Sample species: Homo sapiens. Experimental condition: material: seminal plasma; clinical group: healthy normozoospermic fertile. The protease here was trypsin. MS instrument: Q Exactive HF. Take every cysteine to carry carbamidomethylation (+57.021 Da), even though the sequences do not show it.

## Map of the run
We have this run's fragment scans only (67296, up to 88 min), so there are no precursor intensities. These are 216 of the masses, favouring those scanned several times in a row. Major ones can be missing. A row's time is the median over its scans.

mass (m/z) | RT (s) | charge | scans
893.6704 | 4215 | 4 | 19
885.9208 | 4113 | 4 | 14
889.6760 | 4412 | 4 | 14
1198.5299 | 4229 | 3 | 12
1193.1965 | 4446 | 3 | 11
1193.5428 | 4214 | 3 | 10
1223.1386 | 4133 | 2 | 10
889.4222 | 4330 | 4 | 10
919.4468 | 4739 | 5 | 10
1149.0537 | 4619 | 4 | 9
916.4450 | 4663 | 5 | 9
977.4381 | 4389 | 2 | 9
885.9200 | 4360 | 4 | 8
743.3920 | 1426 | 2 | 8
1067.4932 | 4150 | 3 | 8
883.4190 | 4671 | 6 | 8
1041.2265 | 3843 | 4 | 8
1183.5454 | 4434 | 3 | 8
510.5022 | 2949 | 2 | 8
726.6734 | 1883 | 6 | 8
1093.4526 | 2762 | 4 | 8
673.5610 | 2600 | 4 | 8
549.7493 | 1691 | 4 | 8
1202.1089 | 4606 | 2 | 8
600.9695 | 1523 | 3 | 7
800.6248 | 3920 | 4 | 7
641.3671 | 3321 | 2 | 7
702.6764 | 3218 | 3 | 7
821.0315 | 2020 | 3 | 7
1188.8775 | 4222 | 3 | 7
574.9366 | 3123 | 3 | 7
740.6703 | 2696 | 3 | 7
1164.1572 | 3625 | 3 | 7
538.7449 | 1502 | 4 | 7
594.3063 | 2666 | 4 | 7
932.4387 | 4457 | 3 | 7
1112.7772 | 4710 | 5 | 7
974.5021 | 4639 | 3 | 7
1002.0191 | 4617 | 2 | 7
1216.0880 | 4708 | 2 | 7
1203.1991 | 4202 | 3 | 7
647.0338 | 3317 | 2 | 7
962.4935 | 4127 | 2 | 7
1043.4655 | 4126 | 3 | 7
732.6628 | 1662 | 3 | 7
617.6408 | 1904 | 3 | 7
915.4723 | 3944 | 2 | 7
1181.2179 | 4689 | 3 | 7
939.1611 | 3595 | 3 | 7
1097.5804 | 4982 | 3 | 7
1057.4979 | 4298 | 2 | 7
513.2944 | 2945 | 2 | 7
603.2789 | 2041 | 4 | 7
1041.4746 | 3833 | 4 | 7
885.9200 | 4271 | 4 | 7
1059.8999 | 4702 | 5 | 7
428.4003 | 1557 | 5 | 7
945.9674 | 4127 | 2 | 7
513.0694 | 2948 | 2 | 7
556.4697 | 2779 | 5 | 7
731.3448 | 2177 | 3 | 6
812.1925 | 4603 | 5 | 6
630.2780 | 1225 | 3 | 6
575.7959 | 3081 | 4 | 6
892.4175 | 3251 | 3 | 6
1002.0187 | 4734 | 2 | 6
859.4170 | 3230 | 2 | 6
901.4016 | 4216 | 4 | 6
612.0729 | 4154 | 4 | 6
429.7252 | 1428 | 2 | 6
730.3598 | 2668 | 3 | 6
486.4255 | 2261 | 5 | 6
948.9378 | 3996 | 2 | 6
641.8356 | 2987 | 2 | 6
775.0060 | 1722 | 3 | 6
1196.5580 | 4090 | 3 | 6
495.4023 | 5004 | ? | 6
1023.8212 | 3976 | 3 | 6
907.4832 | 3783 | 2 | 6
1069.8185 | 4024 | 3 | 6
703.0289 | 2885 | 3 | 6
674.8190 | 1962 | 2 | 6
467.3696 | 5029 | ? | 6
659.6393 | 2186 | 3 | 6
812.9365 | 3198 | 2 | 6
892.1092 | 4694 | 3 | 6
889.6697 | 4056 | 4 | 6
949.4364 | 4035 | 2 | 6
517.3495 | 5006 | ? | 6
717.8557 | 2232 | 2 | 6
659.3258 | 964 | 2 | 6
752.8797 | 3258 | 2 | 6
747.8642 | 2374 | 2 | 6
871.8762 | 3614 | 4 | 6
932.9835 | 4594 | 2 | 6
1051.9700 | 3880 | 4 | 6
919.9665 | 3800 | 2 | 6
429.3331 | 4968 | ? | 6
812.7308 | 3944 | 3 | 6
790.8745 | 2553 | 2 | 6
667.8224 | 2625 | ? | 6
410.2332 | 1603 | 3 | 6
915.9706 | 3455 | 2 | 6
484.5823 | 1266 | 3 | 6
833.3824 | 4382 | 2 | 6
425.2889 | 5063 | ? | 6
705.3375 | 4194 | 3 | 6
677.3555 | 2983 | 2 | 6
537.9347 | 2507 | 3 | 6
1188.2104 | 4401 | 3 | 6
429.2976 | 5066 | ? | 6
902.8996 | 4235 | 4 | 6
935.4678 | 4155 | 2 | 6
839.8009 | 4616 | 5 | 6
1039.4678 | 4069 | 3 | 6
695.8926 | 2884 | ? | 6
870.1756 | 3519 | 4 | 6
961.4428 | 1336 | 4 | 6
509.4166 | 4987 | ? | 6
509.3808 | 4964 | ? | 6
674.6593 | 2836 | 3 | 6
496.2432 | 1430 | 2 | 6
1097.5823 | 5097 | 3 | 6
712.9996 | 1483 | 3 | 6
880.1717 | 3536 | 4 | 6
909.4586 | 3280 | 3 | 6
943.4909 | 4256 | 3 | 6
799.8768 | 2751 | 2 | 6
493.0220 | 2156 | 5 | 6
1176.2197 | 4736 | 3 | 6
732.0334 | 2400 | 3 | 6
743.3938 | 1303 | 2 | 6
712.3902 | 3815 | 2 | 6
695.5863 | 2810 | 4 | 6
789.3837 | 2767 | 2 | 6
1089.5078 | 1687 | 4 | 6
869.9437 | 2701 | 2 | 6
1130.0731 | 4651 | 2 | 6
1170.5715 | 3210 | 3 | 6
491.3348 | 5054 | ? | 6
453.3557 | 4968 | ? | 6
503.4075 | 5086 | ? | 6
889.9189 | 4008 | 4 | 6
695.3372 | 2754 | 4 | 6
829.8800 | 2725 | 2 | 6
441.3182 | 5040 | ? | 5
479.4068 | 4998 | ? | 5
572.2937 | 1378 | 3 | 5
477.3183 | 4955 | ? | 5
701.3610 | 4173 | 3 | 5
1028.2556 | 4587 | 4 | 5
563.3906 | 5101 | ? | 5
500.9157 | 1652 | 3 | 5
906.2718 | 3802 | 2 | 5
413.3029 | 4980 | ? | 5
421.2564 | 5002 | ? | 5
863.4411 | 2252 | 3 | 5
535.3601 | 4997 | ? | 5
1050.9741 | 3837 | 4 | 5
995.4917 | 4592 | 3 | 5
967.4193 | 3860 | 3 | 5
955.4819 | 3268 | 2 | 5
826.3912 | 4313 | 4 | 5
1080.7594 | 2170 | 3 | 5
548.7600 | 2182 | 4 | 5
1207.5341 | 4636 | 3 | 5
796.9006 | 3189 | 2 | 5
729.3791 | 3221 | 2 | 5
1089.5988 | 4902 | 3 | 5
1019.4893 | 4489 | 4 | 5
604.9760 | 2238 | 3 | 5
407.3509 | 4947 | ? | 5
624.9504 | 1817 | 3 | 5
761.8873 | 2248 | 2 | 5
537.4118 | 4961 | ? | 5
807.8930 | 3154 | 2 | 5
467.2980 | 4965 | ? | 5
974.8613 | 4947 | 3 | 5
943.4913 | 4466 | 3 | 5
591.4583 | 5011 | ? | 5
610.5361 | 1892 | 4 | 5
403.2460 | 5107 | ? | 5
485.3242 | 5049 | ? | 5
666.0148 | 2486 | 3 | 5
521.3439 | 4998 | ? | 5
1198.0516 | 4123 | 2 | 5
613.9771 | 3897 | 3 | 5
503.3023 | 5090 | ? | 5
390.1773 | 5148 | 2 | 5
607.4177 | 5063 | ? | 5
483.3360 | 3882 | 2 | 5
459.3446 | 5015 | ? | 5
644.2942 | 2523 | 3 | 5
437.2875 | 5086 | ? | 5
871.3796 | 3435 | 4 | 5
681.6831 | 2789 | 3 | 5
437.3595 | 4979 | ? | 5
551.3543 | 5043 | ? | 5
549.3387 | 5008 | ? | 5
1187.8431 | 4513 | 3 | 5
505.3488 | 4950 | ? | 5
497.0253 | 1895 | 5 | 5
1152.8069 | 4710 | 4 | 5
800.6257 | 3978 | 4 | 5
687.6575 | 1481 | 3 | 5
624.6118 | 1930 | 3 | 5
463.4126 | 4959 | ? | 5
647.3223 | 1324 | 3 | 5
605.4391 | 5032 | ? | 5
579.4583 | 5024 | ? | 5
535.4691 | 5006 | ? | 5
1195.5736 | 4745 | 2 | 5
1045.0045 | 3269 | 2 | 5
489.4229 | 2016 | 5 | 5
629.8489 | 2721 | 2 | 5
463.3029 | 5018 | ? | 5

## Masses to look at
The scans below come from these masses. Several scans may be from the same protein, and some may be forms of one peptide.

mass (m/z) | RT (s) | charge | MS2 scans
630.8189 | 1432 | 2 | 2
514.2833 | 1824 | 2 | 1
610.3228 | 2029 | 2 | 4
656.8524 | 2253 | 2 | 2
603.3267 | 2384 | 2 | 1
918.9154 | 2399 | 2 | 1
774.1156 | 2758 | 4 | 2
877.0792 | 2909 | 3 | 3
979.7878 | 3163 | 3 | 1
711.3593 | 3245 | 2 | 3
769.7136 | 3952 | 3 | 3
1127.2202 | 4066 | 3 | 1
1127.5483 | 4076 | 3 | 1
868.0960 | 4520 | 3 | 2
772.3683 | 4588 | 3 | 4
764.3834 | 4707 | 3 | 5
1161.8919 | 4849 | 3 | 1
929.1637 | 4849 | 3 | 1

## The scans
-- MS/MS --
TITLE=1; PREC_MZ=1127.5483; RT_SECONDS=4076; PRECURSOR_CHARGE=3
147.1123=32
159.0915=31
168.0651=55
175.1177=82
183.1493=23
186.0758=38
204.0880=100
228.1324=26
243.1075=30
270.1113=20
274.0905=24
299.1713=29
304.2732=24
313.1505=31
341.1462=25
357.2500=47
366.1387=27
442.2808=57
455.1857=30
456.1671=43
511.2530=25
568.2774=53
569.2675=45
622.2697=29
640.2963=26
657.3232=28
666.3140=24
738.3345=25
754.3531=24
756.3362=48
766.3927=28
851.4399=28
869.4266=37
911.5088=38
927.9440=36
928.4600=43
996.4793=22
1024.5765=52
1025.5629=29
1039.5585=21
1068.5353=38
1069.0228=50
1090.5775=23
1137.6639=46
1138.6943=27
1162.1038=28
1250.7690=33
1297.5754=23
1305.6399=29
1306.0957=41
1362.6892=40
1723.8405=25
Call: ETGANLAICQWGFDDEANHLLLQNNLPAVR with an M+1 precursor
Probability correct: 50%
Other possibilities: ETGANLAICQWGFDDEAN[Deamidated]HLLLQNNLPAVR - 15%; ETGANLAICQ[Deamidated]WGFDDEANHLLLQNNLPAVR - 10%
Assignments (top candidate): {"y1": 175.12, "y4": 442.28, "y8": 911.51, "y9": 1024.58, "y10": 1137.66, "y11": 1250.77, "y19++": 1068.54, "y22++": 1305.64, "b7": 657.32, "b3-H2O": 270.11, "b4-H2O": 341.15, "b5-H2O": 455.19, "b5-NH3": 456.17, "b6-H2O": 568.28, "b6-NH3": 569.27, "b7-NH3": 640.30, "GAN internal": 243.11, "ANL internal": 299.17, "imm(W)": 159.09}

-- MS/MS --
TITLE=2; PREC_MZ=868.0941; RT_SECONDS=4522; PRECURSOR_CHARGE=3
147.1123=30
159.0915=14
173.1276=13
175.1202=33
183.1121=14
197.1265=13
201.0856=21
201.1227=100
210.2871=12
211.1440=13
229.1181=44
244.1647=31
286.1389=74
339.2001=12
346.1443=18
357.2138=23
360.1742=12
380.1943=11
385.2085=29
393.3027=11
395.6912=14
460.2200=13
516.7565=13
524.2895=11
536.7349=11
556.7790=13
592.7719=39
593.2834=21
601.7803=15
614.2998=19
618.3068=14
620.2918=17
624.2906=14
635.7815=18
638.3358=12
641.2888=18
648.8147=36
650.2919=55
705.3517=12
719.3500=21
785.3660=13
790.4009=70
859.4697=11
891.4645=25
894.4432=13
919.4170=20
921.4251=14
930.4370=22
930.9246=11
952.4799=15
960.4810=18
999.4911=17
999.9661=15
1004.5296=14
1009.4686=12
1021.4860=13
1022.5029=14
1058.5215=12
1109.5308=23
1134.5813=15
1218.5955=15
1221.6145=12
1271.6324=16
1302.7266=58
Call: unassigned

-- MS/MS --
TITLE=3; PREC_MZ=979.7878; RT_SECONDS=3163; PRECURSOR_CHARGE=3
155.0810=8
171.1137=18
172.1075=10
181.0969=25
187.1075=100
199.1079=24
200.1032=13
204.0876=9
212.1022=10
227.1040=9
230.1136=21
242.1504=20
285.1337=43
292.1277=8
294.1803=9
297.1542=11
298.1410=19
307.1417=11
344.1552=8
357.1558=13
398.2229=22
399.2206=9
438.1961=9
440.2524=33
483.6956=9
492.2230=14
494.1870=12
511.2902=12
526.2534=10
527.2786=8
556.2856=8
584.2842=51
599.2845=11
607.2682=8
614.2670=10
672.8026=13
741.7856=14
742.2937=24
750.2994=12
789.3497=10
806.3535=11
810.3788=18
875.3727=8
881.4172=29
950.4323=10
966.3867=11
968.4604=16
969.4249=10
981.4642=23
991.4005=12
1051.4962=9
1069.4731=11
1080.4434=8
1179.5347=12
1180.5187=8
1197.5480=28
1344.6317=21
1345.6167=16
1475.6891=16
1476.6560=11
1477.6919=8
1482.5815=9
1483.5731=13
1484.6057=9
Call: FHLGEPEASTQFMTQNYQDSPTLQAP
Probability correct: 90%
Other possibilities: none close
Assignments: {"y2": 187.11, "b2": 285.13, "b3": 398.22, "b5": 584.28, "b7": 810.38, "b8": 881.42, "b9": 968.46, "b11": 1197.55, "b11++": 599.28, "b12": 1344.63, "b12++": 672.80, "b13": 1475.69, "y3-H2O": 297.15, "y3-NH3": 298.14, "y5-H2O": 511.29, "b9-H2O": 950.43, "b10-H2O": 1051.50, "b10-H2O++": 526.25, "b11-H2O": 1179.53, "b11-NH3": 1180.52, "a5": 556.29, "LG internal": 171.11, "QA-CO internal": 172.11, "PT-H2O internal": 181.10, "PT internal": 199.11, "QA internal": 200.10, "TQ-H2O internal": 212.10, "EP internal": 227.10, "TQ internal": 230.11, "LQ internal": 242.15, "YQ internal": 292.13, "TQN internal": 344.16, "PTLQ internal": 440.25, "YQDS internal": 494.19}

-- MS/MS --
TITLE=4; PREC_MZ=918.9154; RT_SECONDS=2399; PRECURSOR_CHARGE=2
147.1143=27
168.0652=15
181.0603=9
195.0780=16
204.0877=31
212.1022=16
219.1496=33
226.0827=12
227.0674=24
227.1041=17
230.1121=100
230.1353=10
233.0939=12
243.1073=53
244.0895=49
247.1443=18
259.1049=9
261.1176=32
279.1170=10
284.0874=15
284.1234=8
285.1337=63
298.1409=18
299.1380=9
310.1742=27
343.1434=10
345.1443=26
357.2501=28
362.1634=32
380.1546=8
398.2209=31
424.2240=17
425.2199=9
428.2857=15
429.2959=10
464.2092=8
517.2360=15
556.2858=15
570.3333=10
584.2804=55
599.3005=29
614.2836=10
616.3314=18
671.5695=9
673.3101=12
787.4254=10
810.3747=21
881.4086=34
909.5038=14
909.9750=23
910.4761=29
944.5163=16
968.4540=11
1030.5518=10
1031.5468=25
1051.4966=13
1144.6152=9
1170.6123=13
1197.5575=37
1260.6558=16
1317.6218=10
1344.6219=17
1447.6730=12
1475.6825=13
Relative to scan 3, the neutral mass is about 1100.53 Da lighter. Shared peaks include that scan's b3, b5, b7, b8, b9, b11, b12 and b13.
Call: FHLGEPEASTQFMTQN
Probability correct: 99%
Other possibilities: none close
Assignments: {"y2": 261.12, "y3": 362.16, "b2": 285.13, "b3": 398.22, "b5": 584.28, "b7": 810.37, "b8": 881.41, "b9": 968.45, "b11": 1197.56, "b12": 1344.62, "b13": 1475.68, "y2-H2O": 243.11, "y2-NH3": 244.09, "y3-NH3": 345.14, "b10-H2O": 1051.50, "a5": 556.29, "GEP internal": 284.12, "PEA internal": 298.14, "STQF internal": 464.21}

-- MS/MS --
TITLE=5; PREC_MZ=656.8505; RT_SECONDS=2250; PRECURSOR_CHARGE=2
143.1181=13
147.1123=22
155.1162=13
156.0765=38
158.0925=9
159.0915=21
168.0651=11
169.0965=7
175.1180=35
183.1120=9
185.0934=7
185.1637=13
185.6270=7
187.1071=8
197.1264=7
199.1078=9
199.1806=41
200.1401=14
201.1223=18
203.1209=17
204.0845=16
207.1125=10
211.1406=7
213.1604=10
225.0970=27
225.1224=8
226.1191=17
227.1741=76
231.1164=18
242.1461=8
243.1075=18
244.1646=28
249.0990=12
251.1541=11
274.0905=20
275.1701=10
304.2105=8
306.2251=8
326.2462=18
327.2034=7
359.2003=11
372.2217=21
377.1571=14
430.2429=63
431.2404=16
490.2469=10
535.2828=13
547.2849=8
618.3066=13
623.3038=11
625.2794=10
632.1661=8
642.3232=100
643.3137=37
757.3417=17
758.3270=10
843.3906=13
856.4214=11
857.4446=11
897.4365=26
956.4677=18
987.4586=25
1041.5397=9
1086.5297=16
Call: ILVMVDPDAPSR
Probability correct: 99%
Other possibilities: none close
Assignments: {"y1": 175.12, "y3": 359.20, "y4": 430.24, "y6": 642.32, "y7": 757.34, "y8": 856.42, "y9": 987.46, "y10": 1086.53, "b2": 227.17, "b3": 326.25, "y1-NH3": 158.09, "a2": 199.18}

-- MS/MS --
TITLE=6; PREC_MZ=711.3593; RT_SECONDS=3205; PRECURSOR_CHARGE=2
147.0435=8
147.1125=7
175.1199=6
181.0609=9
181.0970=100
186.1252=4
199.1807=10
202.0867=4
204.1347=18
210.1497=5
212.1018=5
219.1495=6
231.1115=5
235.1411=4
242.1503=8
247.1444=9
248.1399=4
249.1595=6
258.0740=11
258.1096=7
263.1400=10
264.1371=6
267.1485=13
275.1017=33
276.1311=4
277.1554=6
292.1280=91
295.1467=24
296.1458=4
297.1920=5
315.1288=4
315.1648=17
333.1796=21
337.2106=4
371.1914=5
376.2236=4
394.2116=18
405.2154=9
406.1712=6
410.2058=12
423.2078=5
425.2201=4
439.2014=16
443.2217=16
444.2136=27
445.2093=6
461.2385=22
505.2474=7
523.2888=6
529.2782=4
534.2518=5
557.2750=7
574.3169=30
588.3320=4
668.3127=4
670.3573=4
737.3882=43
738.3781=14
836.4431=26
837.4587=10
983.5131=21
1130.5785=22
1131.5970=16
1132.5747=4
Call: YQFFVYLQEGK
Probability correct: 99%
Other possibilities: none close
Assignments: {"y1": 147.11, "y2": 204.13, "y3": 333.18, "y4": 461.24, "y5": 574.32, "y6": 737.39, "y7": 836.44, "y8": 983.51, "y9": 1130.58, "b2": 292.13, "b3": 439.20, "y2-H2O": 186.13, "y3-H2O": 315.16, "y4-H2O": 443.22, "y4-NH3": 444.21, "y9-NH3++": 557.28, "b2-NH3": 275.10, "b5-NH3": 668.31, "a2": 264.14, "FV-CO internal": 219.15, "LQ internal": 242.15, "FV internal": 247.14, "QF-CO internal": 248.14, "YL-CO internal": 249.16, "QE internal": 258.11, "VY internal": 263.14, "QF internal": 276.13, "YL internal": 277.16, "QEG internal": 315.13, "LQE internal": 371.19, "VYL internal": 376.22, "FFV internal": 394.21, "YLQ internal": 405.22, "FVY internal": 410.21, "FVYL internal": 523.29, "YLQE internal": 534.25}

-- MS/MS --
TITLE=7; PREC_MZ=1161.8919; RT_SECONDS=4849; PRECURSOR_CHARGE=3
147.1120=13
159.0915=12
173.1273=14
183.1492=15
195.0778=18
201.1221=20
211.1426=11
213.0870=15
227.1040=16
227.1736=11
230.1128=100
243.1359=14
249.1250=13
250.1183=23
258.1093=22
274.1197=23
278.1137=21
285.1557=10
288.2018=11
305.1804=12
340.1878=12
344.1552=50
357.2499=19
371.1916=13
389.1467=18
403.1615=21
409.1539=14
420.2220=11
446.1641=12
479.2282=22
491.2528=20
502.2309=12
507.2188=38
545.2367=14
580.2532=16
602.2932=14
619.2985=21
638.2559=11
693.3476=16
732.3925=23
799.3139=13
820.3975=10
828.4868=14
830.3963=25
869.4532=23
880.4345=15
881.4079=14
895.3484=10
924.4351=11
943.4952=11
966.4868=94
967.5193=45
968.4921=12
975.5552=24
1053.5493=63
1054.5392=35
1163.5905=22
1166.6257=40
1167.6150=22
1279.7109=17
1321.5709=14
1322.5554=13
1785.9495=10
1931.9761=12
Call: TQNYMQELMENAVFTFEQLLSPHLQGEASK
Probability correct: 99%
Other possibilities: none close
Assignments: {"y1": 147.11, "y3": 305.18, "y5": 491.25, "y6": 619.30, "y7": 732.39, "y8": 869.45, "y9": 966.49, "y10": 1053.55, "y11": 1166.63, "y12": 1279.71, "y17": 1931.98, "b2": 230.11, "b3": 344.16, "b4": 507.22, "b5": 638.26, "b7": 895.35, "b2-NH3": 213.09, "LS-CO internal": 173.13, "LS internal": 201.12, "LL internal": 227.17, "NY-CO internal": 250.12, "QE internal": 258.11, "NY internal": 278.11, "NAV internal": 285.16, "QEL internal": 371.19, "MQE internal": 389.15, "NYM internal": 409.15, "MQEL internal": 502.23}

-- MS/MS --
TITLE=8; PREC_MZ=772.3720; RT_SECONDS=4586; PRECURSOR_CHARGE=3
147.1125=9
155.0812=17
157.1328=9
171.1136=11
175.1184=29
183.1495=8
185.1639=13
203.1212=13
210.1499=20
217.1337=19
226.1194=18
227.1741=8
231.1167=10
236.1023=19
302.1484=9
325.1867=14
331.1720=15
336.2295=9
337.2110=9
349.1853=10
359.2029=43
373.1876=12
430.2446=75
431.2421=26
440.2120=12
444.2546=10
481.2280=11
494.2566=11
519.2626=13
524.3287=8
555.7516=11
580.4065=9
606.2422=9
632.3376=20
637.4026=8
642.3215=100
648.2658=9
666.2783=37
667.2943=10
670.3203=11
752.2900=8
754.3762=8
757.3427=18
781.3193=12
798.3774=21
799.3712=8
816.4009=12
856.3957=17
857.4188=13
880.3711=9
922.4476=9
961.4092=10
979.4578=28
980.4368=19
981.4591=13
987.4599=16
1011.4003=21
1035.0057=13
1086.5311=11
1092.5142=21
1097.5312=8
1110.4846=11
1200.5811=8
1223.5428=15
Relative to scan 5, this peptide measures about 1002.41 Da heavier. Recurring here: that scan's y1, y3, y4 and y6.
Call: FPGAVDGATYILVMVDPDAPSR with an aluminium ion in place of three protons (+23.958 Da); the site is not settled
Probability correct: 90%
Other possibilities: none close
Assignments: {"y1": 175.12, "y3": 359.20, "y4": 430.24, "y6": 642.32, "y7": 781.32, "y8": 880.37, "y9": 1011.40, "y10": 1110.48, "y10++": 555.75, "y11": 1223.54, "b3": 302.15, "b4": 373.19, "b9": 816.40, "b10": 979.46, "y16-NH3++": 856.40, "b9-H2O": 798.38, "a2": 217.13, "PG internal": 155.08, "AV internal": 171.11, "VM-CO internal": 203.12, "PGA internal": 226.12, "IL internal": 227.17, "VM internal": 231.12, "PGAV internal": 325.19, "PGAVD internal": 440.21}

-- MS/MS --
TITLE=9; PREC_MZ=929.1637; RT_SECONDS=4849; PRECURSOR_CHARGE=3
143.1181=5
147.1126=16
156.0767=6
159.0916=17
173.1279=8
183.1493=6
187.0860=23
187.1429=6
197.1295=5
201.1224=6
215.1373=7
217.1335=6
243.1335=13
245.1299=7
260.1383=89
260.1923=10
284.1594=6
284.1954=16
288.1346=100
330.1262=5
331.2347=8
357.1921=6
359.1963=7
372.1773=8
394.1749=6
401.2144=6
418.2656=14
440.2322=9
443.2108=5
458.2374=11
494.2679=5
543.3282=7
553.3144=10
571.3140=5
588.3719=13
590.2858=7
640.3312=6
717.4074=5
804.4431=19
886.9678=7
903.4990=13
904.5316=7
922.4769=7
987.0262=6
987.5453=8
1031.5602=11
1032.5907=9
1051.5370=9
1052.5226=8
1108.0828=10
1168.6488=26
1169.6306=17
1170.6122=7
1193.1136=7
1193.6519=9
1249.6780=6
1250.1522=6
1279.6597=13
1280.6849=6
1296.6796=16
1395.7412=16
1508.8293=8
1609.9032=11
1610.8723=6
Call: TWLGLLEEAYTLVQHQVSEGLSALK
Probability correct: 99%
Other possibilities: none close
Assignments: {"y1": 147.11, "y2": 260.19, "y3": 331.23, "y4": 418.27, "y6": 588.37, "y7": 717.41, "y8": 804.44, "y9": 903.50, "y10": 1031.56, "y11": 1168.65, "y12": 1296.68, "y13": 1395.74, "y14": 1508.83, "y15": 1609.90, "y16++": 886.97, "y18++": 987.03, "y19++": 1051.54, "y20++": 1108.08, "y22++": 1193.11, "y23++": 1249.68, "b2": 288.13, "b3": 401.21, "b4": 458.24, "b5": 571.31, "y4-NH3++": 201.12, "y12-NH3": 1279.66, "y12-NH3++": 640.33, "b4-H2O": 440.23, "b5-H2O": 553.31, "a2": 260.14, "a5": 543.33, "TL-CO internal": 187.14, "TL-H2O internal": 197.13, "TL internal": 215.14, "LE internal": 243.13, "LGL internal": 284.20, "EEA internal": 330.13, "WLG internal": 357.19, "LEE internal": 372.18, "LEEA internal": 443.21, "imm(W)": 159.09}

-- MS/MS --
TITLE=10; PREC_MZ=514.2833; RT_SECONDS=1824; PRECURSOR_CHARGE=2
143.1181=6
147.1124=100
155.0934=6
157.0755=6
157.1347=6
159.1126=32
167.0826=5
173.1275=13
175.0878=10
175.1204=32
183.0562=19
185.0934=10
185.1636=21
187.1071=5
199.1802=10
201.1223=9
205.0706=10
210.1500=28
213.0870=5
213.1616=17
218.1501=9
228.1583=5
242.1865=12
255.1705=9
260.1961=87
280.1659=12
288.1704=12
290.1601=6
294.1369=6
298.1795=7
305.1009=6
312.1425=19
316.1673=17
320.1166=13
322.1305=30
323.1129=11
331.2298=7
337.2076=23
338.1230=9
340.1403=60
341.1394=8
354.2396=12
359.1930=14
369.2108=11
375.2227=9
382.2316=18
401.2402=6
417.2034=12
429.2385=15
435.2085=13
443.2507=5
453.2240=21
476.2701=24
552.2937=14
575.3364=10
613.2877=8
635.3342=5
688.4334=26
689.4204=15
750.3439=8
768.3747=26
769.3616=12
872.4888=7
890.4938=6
Call: HW[Oxidation]LVTDIK
Probability correct: 75%
Other possibilities: none close
Assignments: {"y1": 147.11, "y2": 260.20, "y3": 375.22, "y4": 476.27, "y5": 575.34, "y5++": 288.17, "y7": 890.49, "b2": 340.14, "b3": 453.22, "b4": 552.29, "b6": 768.37, "y2-H2O": 242.19, "y7-H2O": 872.49, "b2-H2O": 322.13, "b3-H2O": 435.21, "b5-H2O": 635.33, "b6-H2O": 750.34, "a2": 312.14, "VT-CO internal": 173.13, "VT internal": 201.12, "W[Oxidation]L internal": 316.17}

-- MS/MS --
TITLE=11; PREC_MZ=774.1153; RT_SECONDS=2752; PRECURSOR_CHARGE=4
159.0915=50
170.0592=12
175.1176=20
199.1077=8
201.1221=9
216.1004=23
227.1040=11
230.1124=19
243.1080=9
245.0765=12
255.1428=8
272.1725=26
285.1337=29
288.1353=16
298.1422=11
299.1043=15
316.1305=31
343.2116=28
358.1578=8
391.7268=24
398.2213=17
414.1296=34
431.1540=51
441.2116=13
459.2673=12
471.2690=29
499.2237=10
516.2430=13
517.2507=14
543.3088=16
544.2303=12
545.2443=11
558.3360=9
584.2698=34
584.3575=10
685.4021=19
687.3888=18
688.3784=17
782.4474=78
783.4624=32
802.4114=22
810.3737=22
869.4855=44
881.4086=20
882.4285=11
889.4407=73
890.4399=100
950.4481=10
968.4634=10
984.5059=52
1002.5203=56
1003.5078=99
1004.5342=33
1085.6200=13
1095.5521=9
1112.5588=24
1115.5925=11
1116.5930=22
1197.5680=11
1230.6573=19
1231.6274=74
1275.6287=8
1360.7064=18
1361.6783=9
Relative to scan 3, this peptide measures about 156.09 Da heavier. The peaks in common include scan 3's b2, b3, b7, b8, b9 and b11.
Call: FHLGEPEASTQFMTQNYQDSPTLQAPR
Probability correct: 99%
Other possibilities: none close
Assignments: {"y1": 175.12, "y2": 272.17, "y3": 343.21, "y4": 471.27, "y5": 584.36, "y6": 685.40, "y7": 782.45, "y7++": 391.73, "y8": 869.49, "y9": 984.51, "y10": 1112.56, "y11": 1275.63, "b2": 285.13, "b3": 398.22, "b7": 810.37, "b8": 881.41, "b8++": 441.21, "b9": 968.46, "b11": 1197.57, "y2-NH3": 255.14, "y10-NH3": 1095.55, "b9-H2O": 950.45, "PEA internal": 298.14}
Further peaks fit a co-eluting peptide: WEDILSDEVNVAR [z=2] - b2 316.13, b3 431.15, y4 459.27, y5 558.34, y7 802.41, y8 889.44, y9 1002.52

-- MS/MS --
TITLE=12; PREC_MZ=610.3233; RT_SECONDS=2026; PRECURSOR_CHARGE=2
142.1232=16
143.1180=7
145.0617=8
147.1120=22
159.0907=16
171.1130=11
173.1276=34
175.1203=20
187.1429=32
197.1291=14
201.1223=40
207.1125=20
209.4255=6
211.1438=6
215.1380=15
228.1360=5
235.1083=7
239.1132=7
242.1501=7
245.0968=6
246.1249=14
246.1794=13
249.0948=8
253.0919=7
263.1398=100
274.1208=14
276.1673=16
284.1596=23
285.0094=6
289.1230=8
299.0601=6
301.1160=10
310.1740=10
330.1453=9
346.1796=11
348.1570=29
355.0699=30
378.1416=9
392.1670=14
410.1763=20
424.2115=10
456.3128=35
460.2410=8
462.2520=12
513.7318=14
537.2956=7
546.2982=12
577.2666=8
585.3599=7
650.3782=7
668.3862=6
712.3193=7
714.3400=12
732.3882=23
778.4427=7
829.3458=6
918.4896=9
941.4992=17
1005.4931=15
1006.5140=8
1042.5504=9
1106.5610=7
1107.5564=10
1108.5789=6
Call: ITSWM[Oxidation]EPIVK
Probability correct: 99%
Other possibilities: none close
Assignments: {"y1": 147.11, "y2": 246.18, "y4": 456.31, "y5": 585.36, "y6": 732.39, "y7": 918.49, "y8": 1005.49, "y9": 1106.56, "b2": 215.14, "y8-CH4SO": 941.50, "y9-CH4SO": 1042.55, "b2-H2O": 197.13, "b3-H2O": 284.16, "a2": 187.14, "imm(W)": 159.09}

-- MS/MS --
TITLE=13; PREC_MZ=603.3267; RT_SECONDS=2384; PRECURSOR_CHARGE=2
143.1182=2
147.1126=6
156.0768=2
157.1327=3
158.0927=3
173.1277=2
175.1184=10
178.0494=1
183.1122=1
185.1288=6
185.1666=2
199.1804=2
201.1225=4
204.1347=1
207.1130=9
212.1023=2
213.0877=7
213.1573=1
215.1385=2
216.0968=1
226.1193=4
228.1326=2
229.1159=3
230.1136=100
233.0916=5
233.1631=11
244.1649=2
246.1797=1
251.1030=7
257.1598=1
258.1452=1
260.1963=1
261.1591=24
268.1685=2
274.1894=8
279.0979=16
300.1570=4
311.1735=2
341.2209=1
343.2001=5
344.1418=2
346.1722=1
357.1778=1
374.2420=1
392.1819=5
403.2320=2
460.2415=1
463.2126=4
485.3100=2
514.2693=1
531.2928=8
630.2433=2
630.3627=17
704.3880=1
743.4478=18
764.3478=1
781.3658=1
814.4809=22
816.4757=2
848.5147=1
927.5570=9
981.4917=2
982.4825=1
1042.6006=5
Call: YDIALVQEVR
Probability correct: 90%
Other possibilities: none close
Assignments: {"y1": 175.12, "y2": 274.19, "y3": 403.23, "y4": 531.29, "y5": 630.36, "y6": 743.45, "y7": 814.48, "y8": 927.56, "y9": 1042.60, "b2": 279.10, "b3": 392.18, "b4": 463.21, "y1-NH3": 158.09, "y2-NH3": 257.16, "y4-NH3": 514.27, "a2": 251.10, "DIA internal": 300.16, "LVQ internal": 341.22, "VQE internal": 357.18}

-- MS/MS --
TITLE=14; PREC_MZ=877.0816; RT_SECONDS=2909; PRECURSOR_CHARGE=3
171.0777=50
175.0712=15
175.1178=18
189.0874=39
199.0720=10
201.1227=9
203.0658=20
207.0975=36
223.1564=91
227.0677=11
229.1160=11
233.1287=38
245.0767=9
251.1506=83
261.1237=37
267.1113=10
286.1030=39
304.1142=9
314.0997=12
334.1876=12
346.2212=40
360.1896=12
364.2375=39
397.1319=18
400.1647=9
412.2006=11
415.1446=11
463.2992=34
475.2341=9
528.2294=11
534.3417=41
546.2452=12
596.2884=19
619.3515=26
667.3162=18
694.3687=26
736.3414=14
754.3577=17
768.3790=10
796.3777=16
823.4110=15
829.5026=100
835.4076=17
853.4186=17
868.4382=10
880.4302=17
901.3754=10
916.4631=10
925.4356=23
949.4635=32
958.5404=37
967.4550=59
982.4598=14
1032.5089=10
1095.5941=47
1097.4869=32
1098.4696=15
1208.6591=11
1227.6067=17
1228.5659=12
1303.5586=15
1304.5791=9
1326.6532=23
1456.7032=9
Call: HIIVACEGSPYVPVHFDASVEDST
Probability correct: 90%
Other possibilities: none close
Assignments: {"y2": 207.10, "y12": 1303.56, "b2": 251.15, "b3": 364.24, "b4": 463.30, "b5": 534.34, "b6": 694.37, "b7": 823.41, "b8": 880.43, "b9": 967.46, "b11": 1227.61, "b12": 1326.65, "y2-H2O": 189.09, "y3-H2O": 304.11, "b3-H2O": 346.22, "b9-H2O": 949.46, "b9-H2O++": 475.23, "a2": 223.16, "DS-CO internal": 175.07, "VE-CO internal": 201.12, "DS internal": 203.07, "ED-H2O internal": 227.07, "VE internal": 229.12, "PY-CO internal": 233.13, "ED internal": 245.08, "PY internal": 261.12, "PVH internal": 334.19, "PYV internal": 360.19, "PVHFDA internal": 667.32}

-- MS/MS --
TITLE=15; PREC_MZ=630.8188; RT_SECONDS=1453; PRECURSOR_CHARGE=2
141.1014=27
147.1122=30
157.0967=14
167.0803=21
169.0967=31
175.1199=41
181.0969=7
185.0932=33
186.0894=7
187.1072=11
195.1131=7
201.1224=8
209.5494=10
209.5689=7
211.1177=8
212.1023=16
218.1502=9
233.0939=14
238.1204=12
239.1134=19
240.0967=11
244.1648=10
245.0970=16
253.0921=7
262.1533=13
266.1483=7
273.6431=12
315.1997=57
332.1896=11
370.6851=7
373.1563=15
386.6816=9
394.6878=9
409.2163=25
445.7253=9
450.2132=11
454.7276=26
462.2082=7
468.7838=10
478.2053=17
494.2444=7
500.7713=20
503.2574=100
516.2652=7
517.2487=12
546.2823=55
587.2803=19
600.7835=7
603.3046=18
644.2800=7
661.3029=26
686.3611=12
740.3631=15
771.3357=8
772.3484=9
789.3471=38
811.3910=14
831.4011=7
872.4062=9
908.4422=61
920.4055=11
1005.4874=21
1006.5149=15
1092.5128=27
Call: APSPPAHSGFHR
Probability correct: 99%
Other possibilities: none close
Assignments: {"y1": 175.12, "y4": 516.27, "y5": 603.30, "y6": 740.36, "y6++": 370.69, "y7": 811.39, "y8": 908.44, "y8++": 454.73, "y9": 1005.49, "y9++": 503.26, "y10": 1092.51, "b2": 169.10, "y8-H2O++": 445.73, "y9-H2O++": 494.24, "b3-H2O": 238.12, "a2": 141.10, "PPA internal": 266.15}

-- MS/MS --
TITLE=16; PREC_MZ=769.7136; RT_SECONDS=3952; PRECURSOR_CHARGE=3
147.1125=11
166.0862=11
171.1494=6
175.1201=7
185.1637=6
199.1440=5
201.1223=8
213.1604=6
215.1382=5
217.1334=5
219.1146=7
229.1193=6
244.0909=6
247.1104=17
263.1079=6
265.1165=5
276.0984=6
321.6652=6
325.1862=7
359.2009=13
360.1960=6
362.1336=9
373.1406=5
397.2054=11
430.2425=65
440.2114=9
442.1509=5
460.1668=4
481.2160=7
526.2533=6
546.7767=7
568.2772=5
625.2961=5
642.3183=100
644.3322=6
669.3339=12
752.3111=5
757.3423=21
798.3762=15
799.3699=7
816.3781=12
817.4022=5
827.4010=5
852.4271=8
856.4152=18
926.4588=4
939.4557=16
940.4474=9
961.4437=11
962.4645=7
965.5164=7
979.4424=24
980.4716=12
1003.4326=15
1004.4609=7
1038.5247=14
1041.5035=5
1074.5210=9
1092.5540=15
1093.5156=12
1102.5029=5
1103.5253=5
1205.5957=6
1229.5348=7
Relative to scan 8, the neutral mass is about 7.98 Da lighter. The peaks in common include scan 8's b10, y1, y3, y4 and y6. Moved by the same mass: that scan's y9 to 1003.43, y10 to 1102.50.
Call: FPGAVDGATYILVM[Oxidation]VDPDAPSR
Probability correct: 99%
Other possibilities: none close
Assignments: {"y1": 175.12, "y3": 359.20, "y4": 430.24, "y6": 642.32, "y6++": 321.67, "y7": 757.34, "y8": 856.42, "y9": 1003.43, "y10": 1102.50, "y19+++": 669.33, "b9": 816.38, "b10": 979.44, "b11": 1092.55, "b12": 1205.60, "y6-NH3": 625.30, "y16-NH3++": 852.43, "b9-H2O": 798.38, "b10-H2O": 961.44, "b11-H2O": 1074.52, "a2": 217.13, "LV-CO internal": 185.16, "LV internal": 213.16, "VM[Oxidation]-CO internal": 219.11, "DGA internal": 244.09, "VM[Oxidation] internal": 247.11, "TY internal": 265.12, "PGAV internal": 325.19, "LVM[Oxidation] internal": 360.20, "M[Oxidation]VD internal": 362.13, "PGAVD internal": 440.21}

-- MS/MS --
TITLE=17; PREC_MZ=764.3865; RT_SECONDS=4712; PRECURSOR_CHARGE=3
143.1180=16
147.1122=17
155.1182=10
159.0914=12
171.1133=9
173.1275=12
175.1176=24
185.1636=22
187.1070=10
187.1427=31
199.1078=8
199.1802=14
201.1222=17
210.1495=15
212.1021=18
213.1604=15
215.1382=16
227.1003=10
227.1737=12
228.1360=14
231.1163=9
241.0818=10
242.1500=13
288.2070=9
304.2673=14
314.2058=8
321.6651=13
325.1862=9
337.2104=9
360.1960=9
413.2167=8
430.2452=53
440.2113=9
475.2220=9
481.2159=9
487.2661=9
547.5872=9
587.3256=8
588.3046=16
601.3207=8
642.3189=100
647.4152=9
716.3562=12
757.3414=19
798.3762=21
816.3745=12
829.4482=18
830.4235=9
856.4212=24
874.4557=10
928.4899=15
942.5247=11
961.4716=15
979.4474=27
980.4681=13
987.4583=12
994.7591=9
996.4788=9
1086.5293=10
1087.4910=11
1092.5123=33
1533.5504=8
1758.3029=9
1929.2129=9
Relative to scan 16, this peptide measures about 15.98 Da lighter. Recurring here: that scan's b9, b10, y1, y4, y6, y6++, y7 and y8. Shifted by that mass: that scan's y9 to 987.46, y10 to 1086.53.
Call: FPGAVDGATYILVMVDPDAPSR
Probability correct: 90%
Other possibilities: none close
Assignments: {"y1": 175.12, "y4": 430.25, "y6": 642.32, "y6++": 321.67, "y7": 757.34, "y8": 856.42, "y9": 987.46, "y10": 1086.53, "b9": 816.37, "b10": 979.45, "y4-NH3": 413.22, "b9-H2O": 798.38, "GAV internal": 228.14, "PGAV internal": 325.19, "PGAVD internal": 440.21}

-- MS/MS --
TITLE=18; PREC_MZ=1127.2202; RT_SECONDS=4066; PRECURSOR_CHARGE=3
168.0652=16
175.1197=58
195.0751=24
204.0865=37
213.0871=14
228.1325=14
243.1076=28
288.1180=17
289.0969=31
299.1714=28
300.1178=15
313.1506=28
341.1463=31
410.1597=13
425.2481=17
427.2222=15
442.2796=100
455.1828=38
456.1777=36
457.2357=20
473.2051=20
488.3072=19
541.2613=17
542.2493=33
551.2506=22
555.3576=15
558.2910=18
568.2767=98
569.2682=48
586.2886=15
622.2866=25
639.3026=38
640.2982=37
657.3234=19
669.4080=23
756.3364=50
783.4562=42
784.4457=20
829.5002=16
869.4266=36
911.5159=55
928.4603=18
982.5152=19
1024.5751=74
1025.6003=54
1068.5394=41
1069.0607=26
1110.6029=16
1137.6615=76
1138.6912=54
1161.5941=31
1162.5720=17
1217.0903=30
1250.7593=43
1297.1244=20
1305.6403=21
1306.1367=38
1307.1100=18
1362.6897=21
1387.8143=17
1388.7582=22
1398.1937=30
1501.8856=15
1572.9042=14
Call: ETGANLAICQWGFDDEANHLLLQNNLPAVR
Probability correct: 99%
Other possibilities: none close
Assignments: {"y1": 175.12, "y4": 442.28, "y5": 555.36, "y6": 669.41, "y7": 783.46, "y8": 911.52, "y9": 1024.58, "y10": 1137.66, "y11": 1250.76, "y12": 1387.81, "y13": 1501.89, "y14": 1572.90, "y19++": 1068.54, "y20++": 1161.59, "y22++": 1305.64, "b3": 288.12, "b5": 473.21, "b6": 586.29, "b7": 657.32, "y4-NH3": 425.25, "y21-NH3++": 1217.09, "y22-NH3++": 1297.12, "b2-H2O": 213.09, "b4-H2O": 341.15, "b5-H2O": 455.18, "b5-NH3": 456.18, "b6-H2O": 568.28, "b7-H2O": 639.30, "b7-NH3": 640.30, "a6": 558.29, "QN internal": 243.11, "CQ internal": 289.10, "ANL internal": 299.17, "y22++ 13C": 1306.14}

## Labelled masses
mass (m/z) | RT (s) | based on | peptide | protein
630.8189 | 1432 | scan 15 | APSPPAHSGFHR | PEBP4
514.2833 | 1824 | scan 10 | HW[Oxidation]LVTDIK (uncertain) | PEBP4, if the peptide is right
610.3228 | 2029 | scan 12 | ITSWM[Oxidation]EPIVK | PEBP4
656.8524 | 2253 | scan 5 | ILVMVDPDAPSR | PEBP4
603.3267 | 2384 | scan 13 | YDIALVQEVR | DNASE1 (or a close relative)
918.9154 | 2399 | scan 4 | FHLGEPEASTQFMTQN | PEBP4
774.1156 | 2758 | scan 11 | FHLGEPEASTQFMTQNYQDSPTLQAPR | PEBP4
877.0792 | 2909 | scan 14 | HIIVACEGSPYVPVHFDASVEDST | RNASE1
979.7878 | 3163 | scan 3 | FHLGEPEASTQFMTQNYQDSPTLQAP | PEBP4
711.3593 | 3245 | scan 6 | YQFFVYLQEGK | PEBP4
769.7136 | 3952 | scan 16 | FPGAVDGATYILVM[Oxidation]VDPDAPSR | PEBP4
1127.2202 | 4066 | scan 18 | ETGANLAICQWGFDDEANHLLLQNNLPAVR | CCT5
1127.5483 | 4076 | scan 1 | ETGANLAICQWGFDDEANHLLLQNNLPAVR with an M+1 precursor (uncertain) | CCT5, if the peptide is right
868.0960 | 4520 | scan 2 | not assigned | -
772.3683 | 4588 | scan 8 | FPGAVDGATYILVMVDPDAPSR with an aluminium ion in place of three protons (+23.958 Da) (unlocalised) | PEBP4
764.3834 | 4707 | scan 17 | FPGAVDGATYILVMVDPDAPSR | PEBP4
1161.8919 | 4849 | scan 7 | TQNYMQELMENAVFTFEQLLSPHLQGEASK | NIBAN1
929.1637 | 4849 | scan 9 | TWLGLLEEAYTLVQHQVSEGLSALK | NIBAN1

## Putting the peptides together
- Scans 3, 4, 5, 6, 8, 11, 12, 15, 16 and 17: 8 peptides of Phosphatidylethanolamine-binding protein 4 (PEBP4, Q96S96). These scans cover residues 71-102, 138-160 and 184-210 of its 227 residues. Scan 10 may belong here too.
- Scans 7 and 9: 2 peptides of Protein Niban 1 (NIBAN1, Q9BZQ8). These scans cover residues 271-295 and 439-468 of its 928 residues.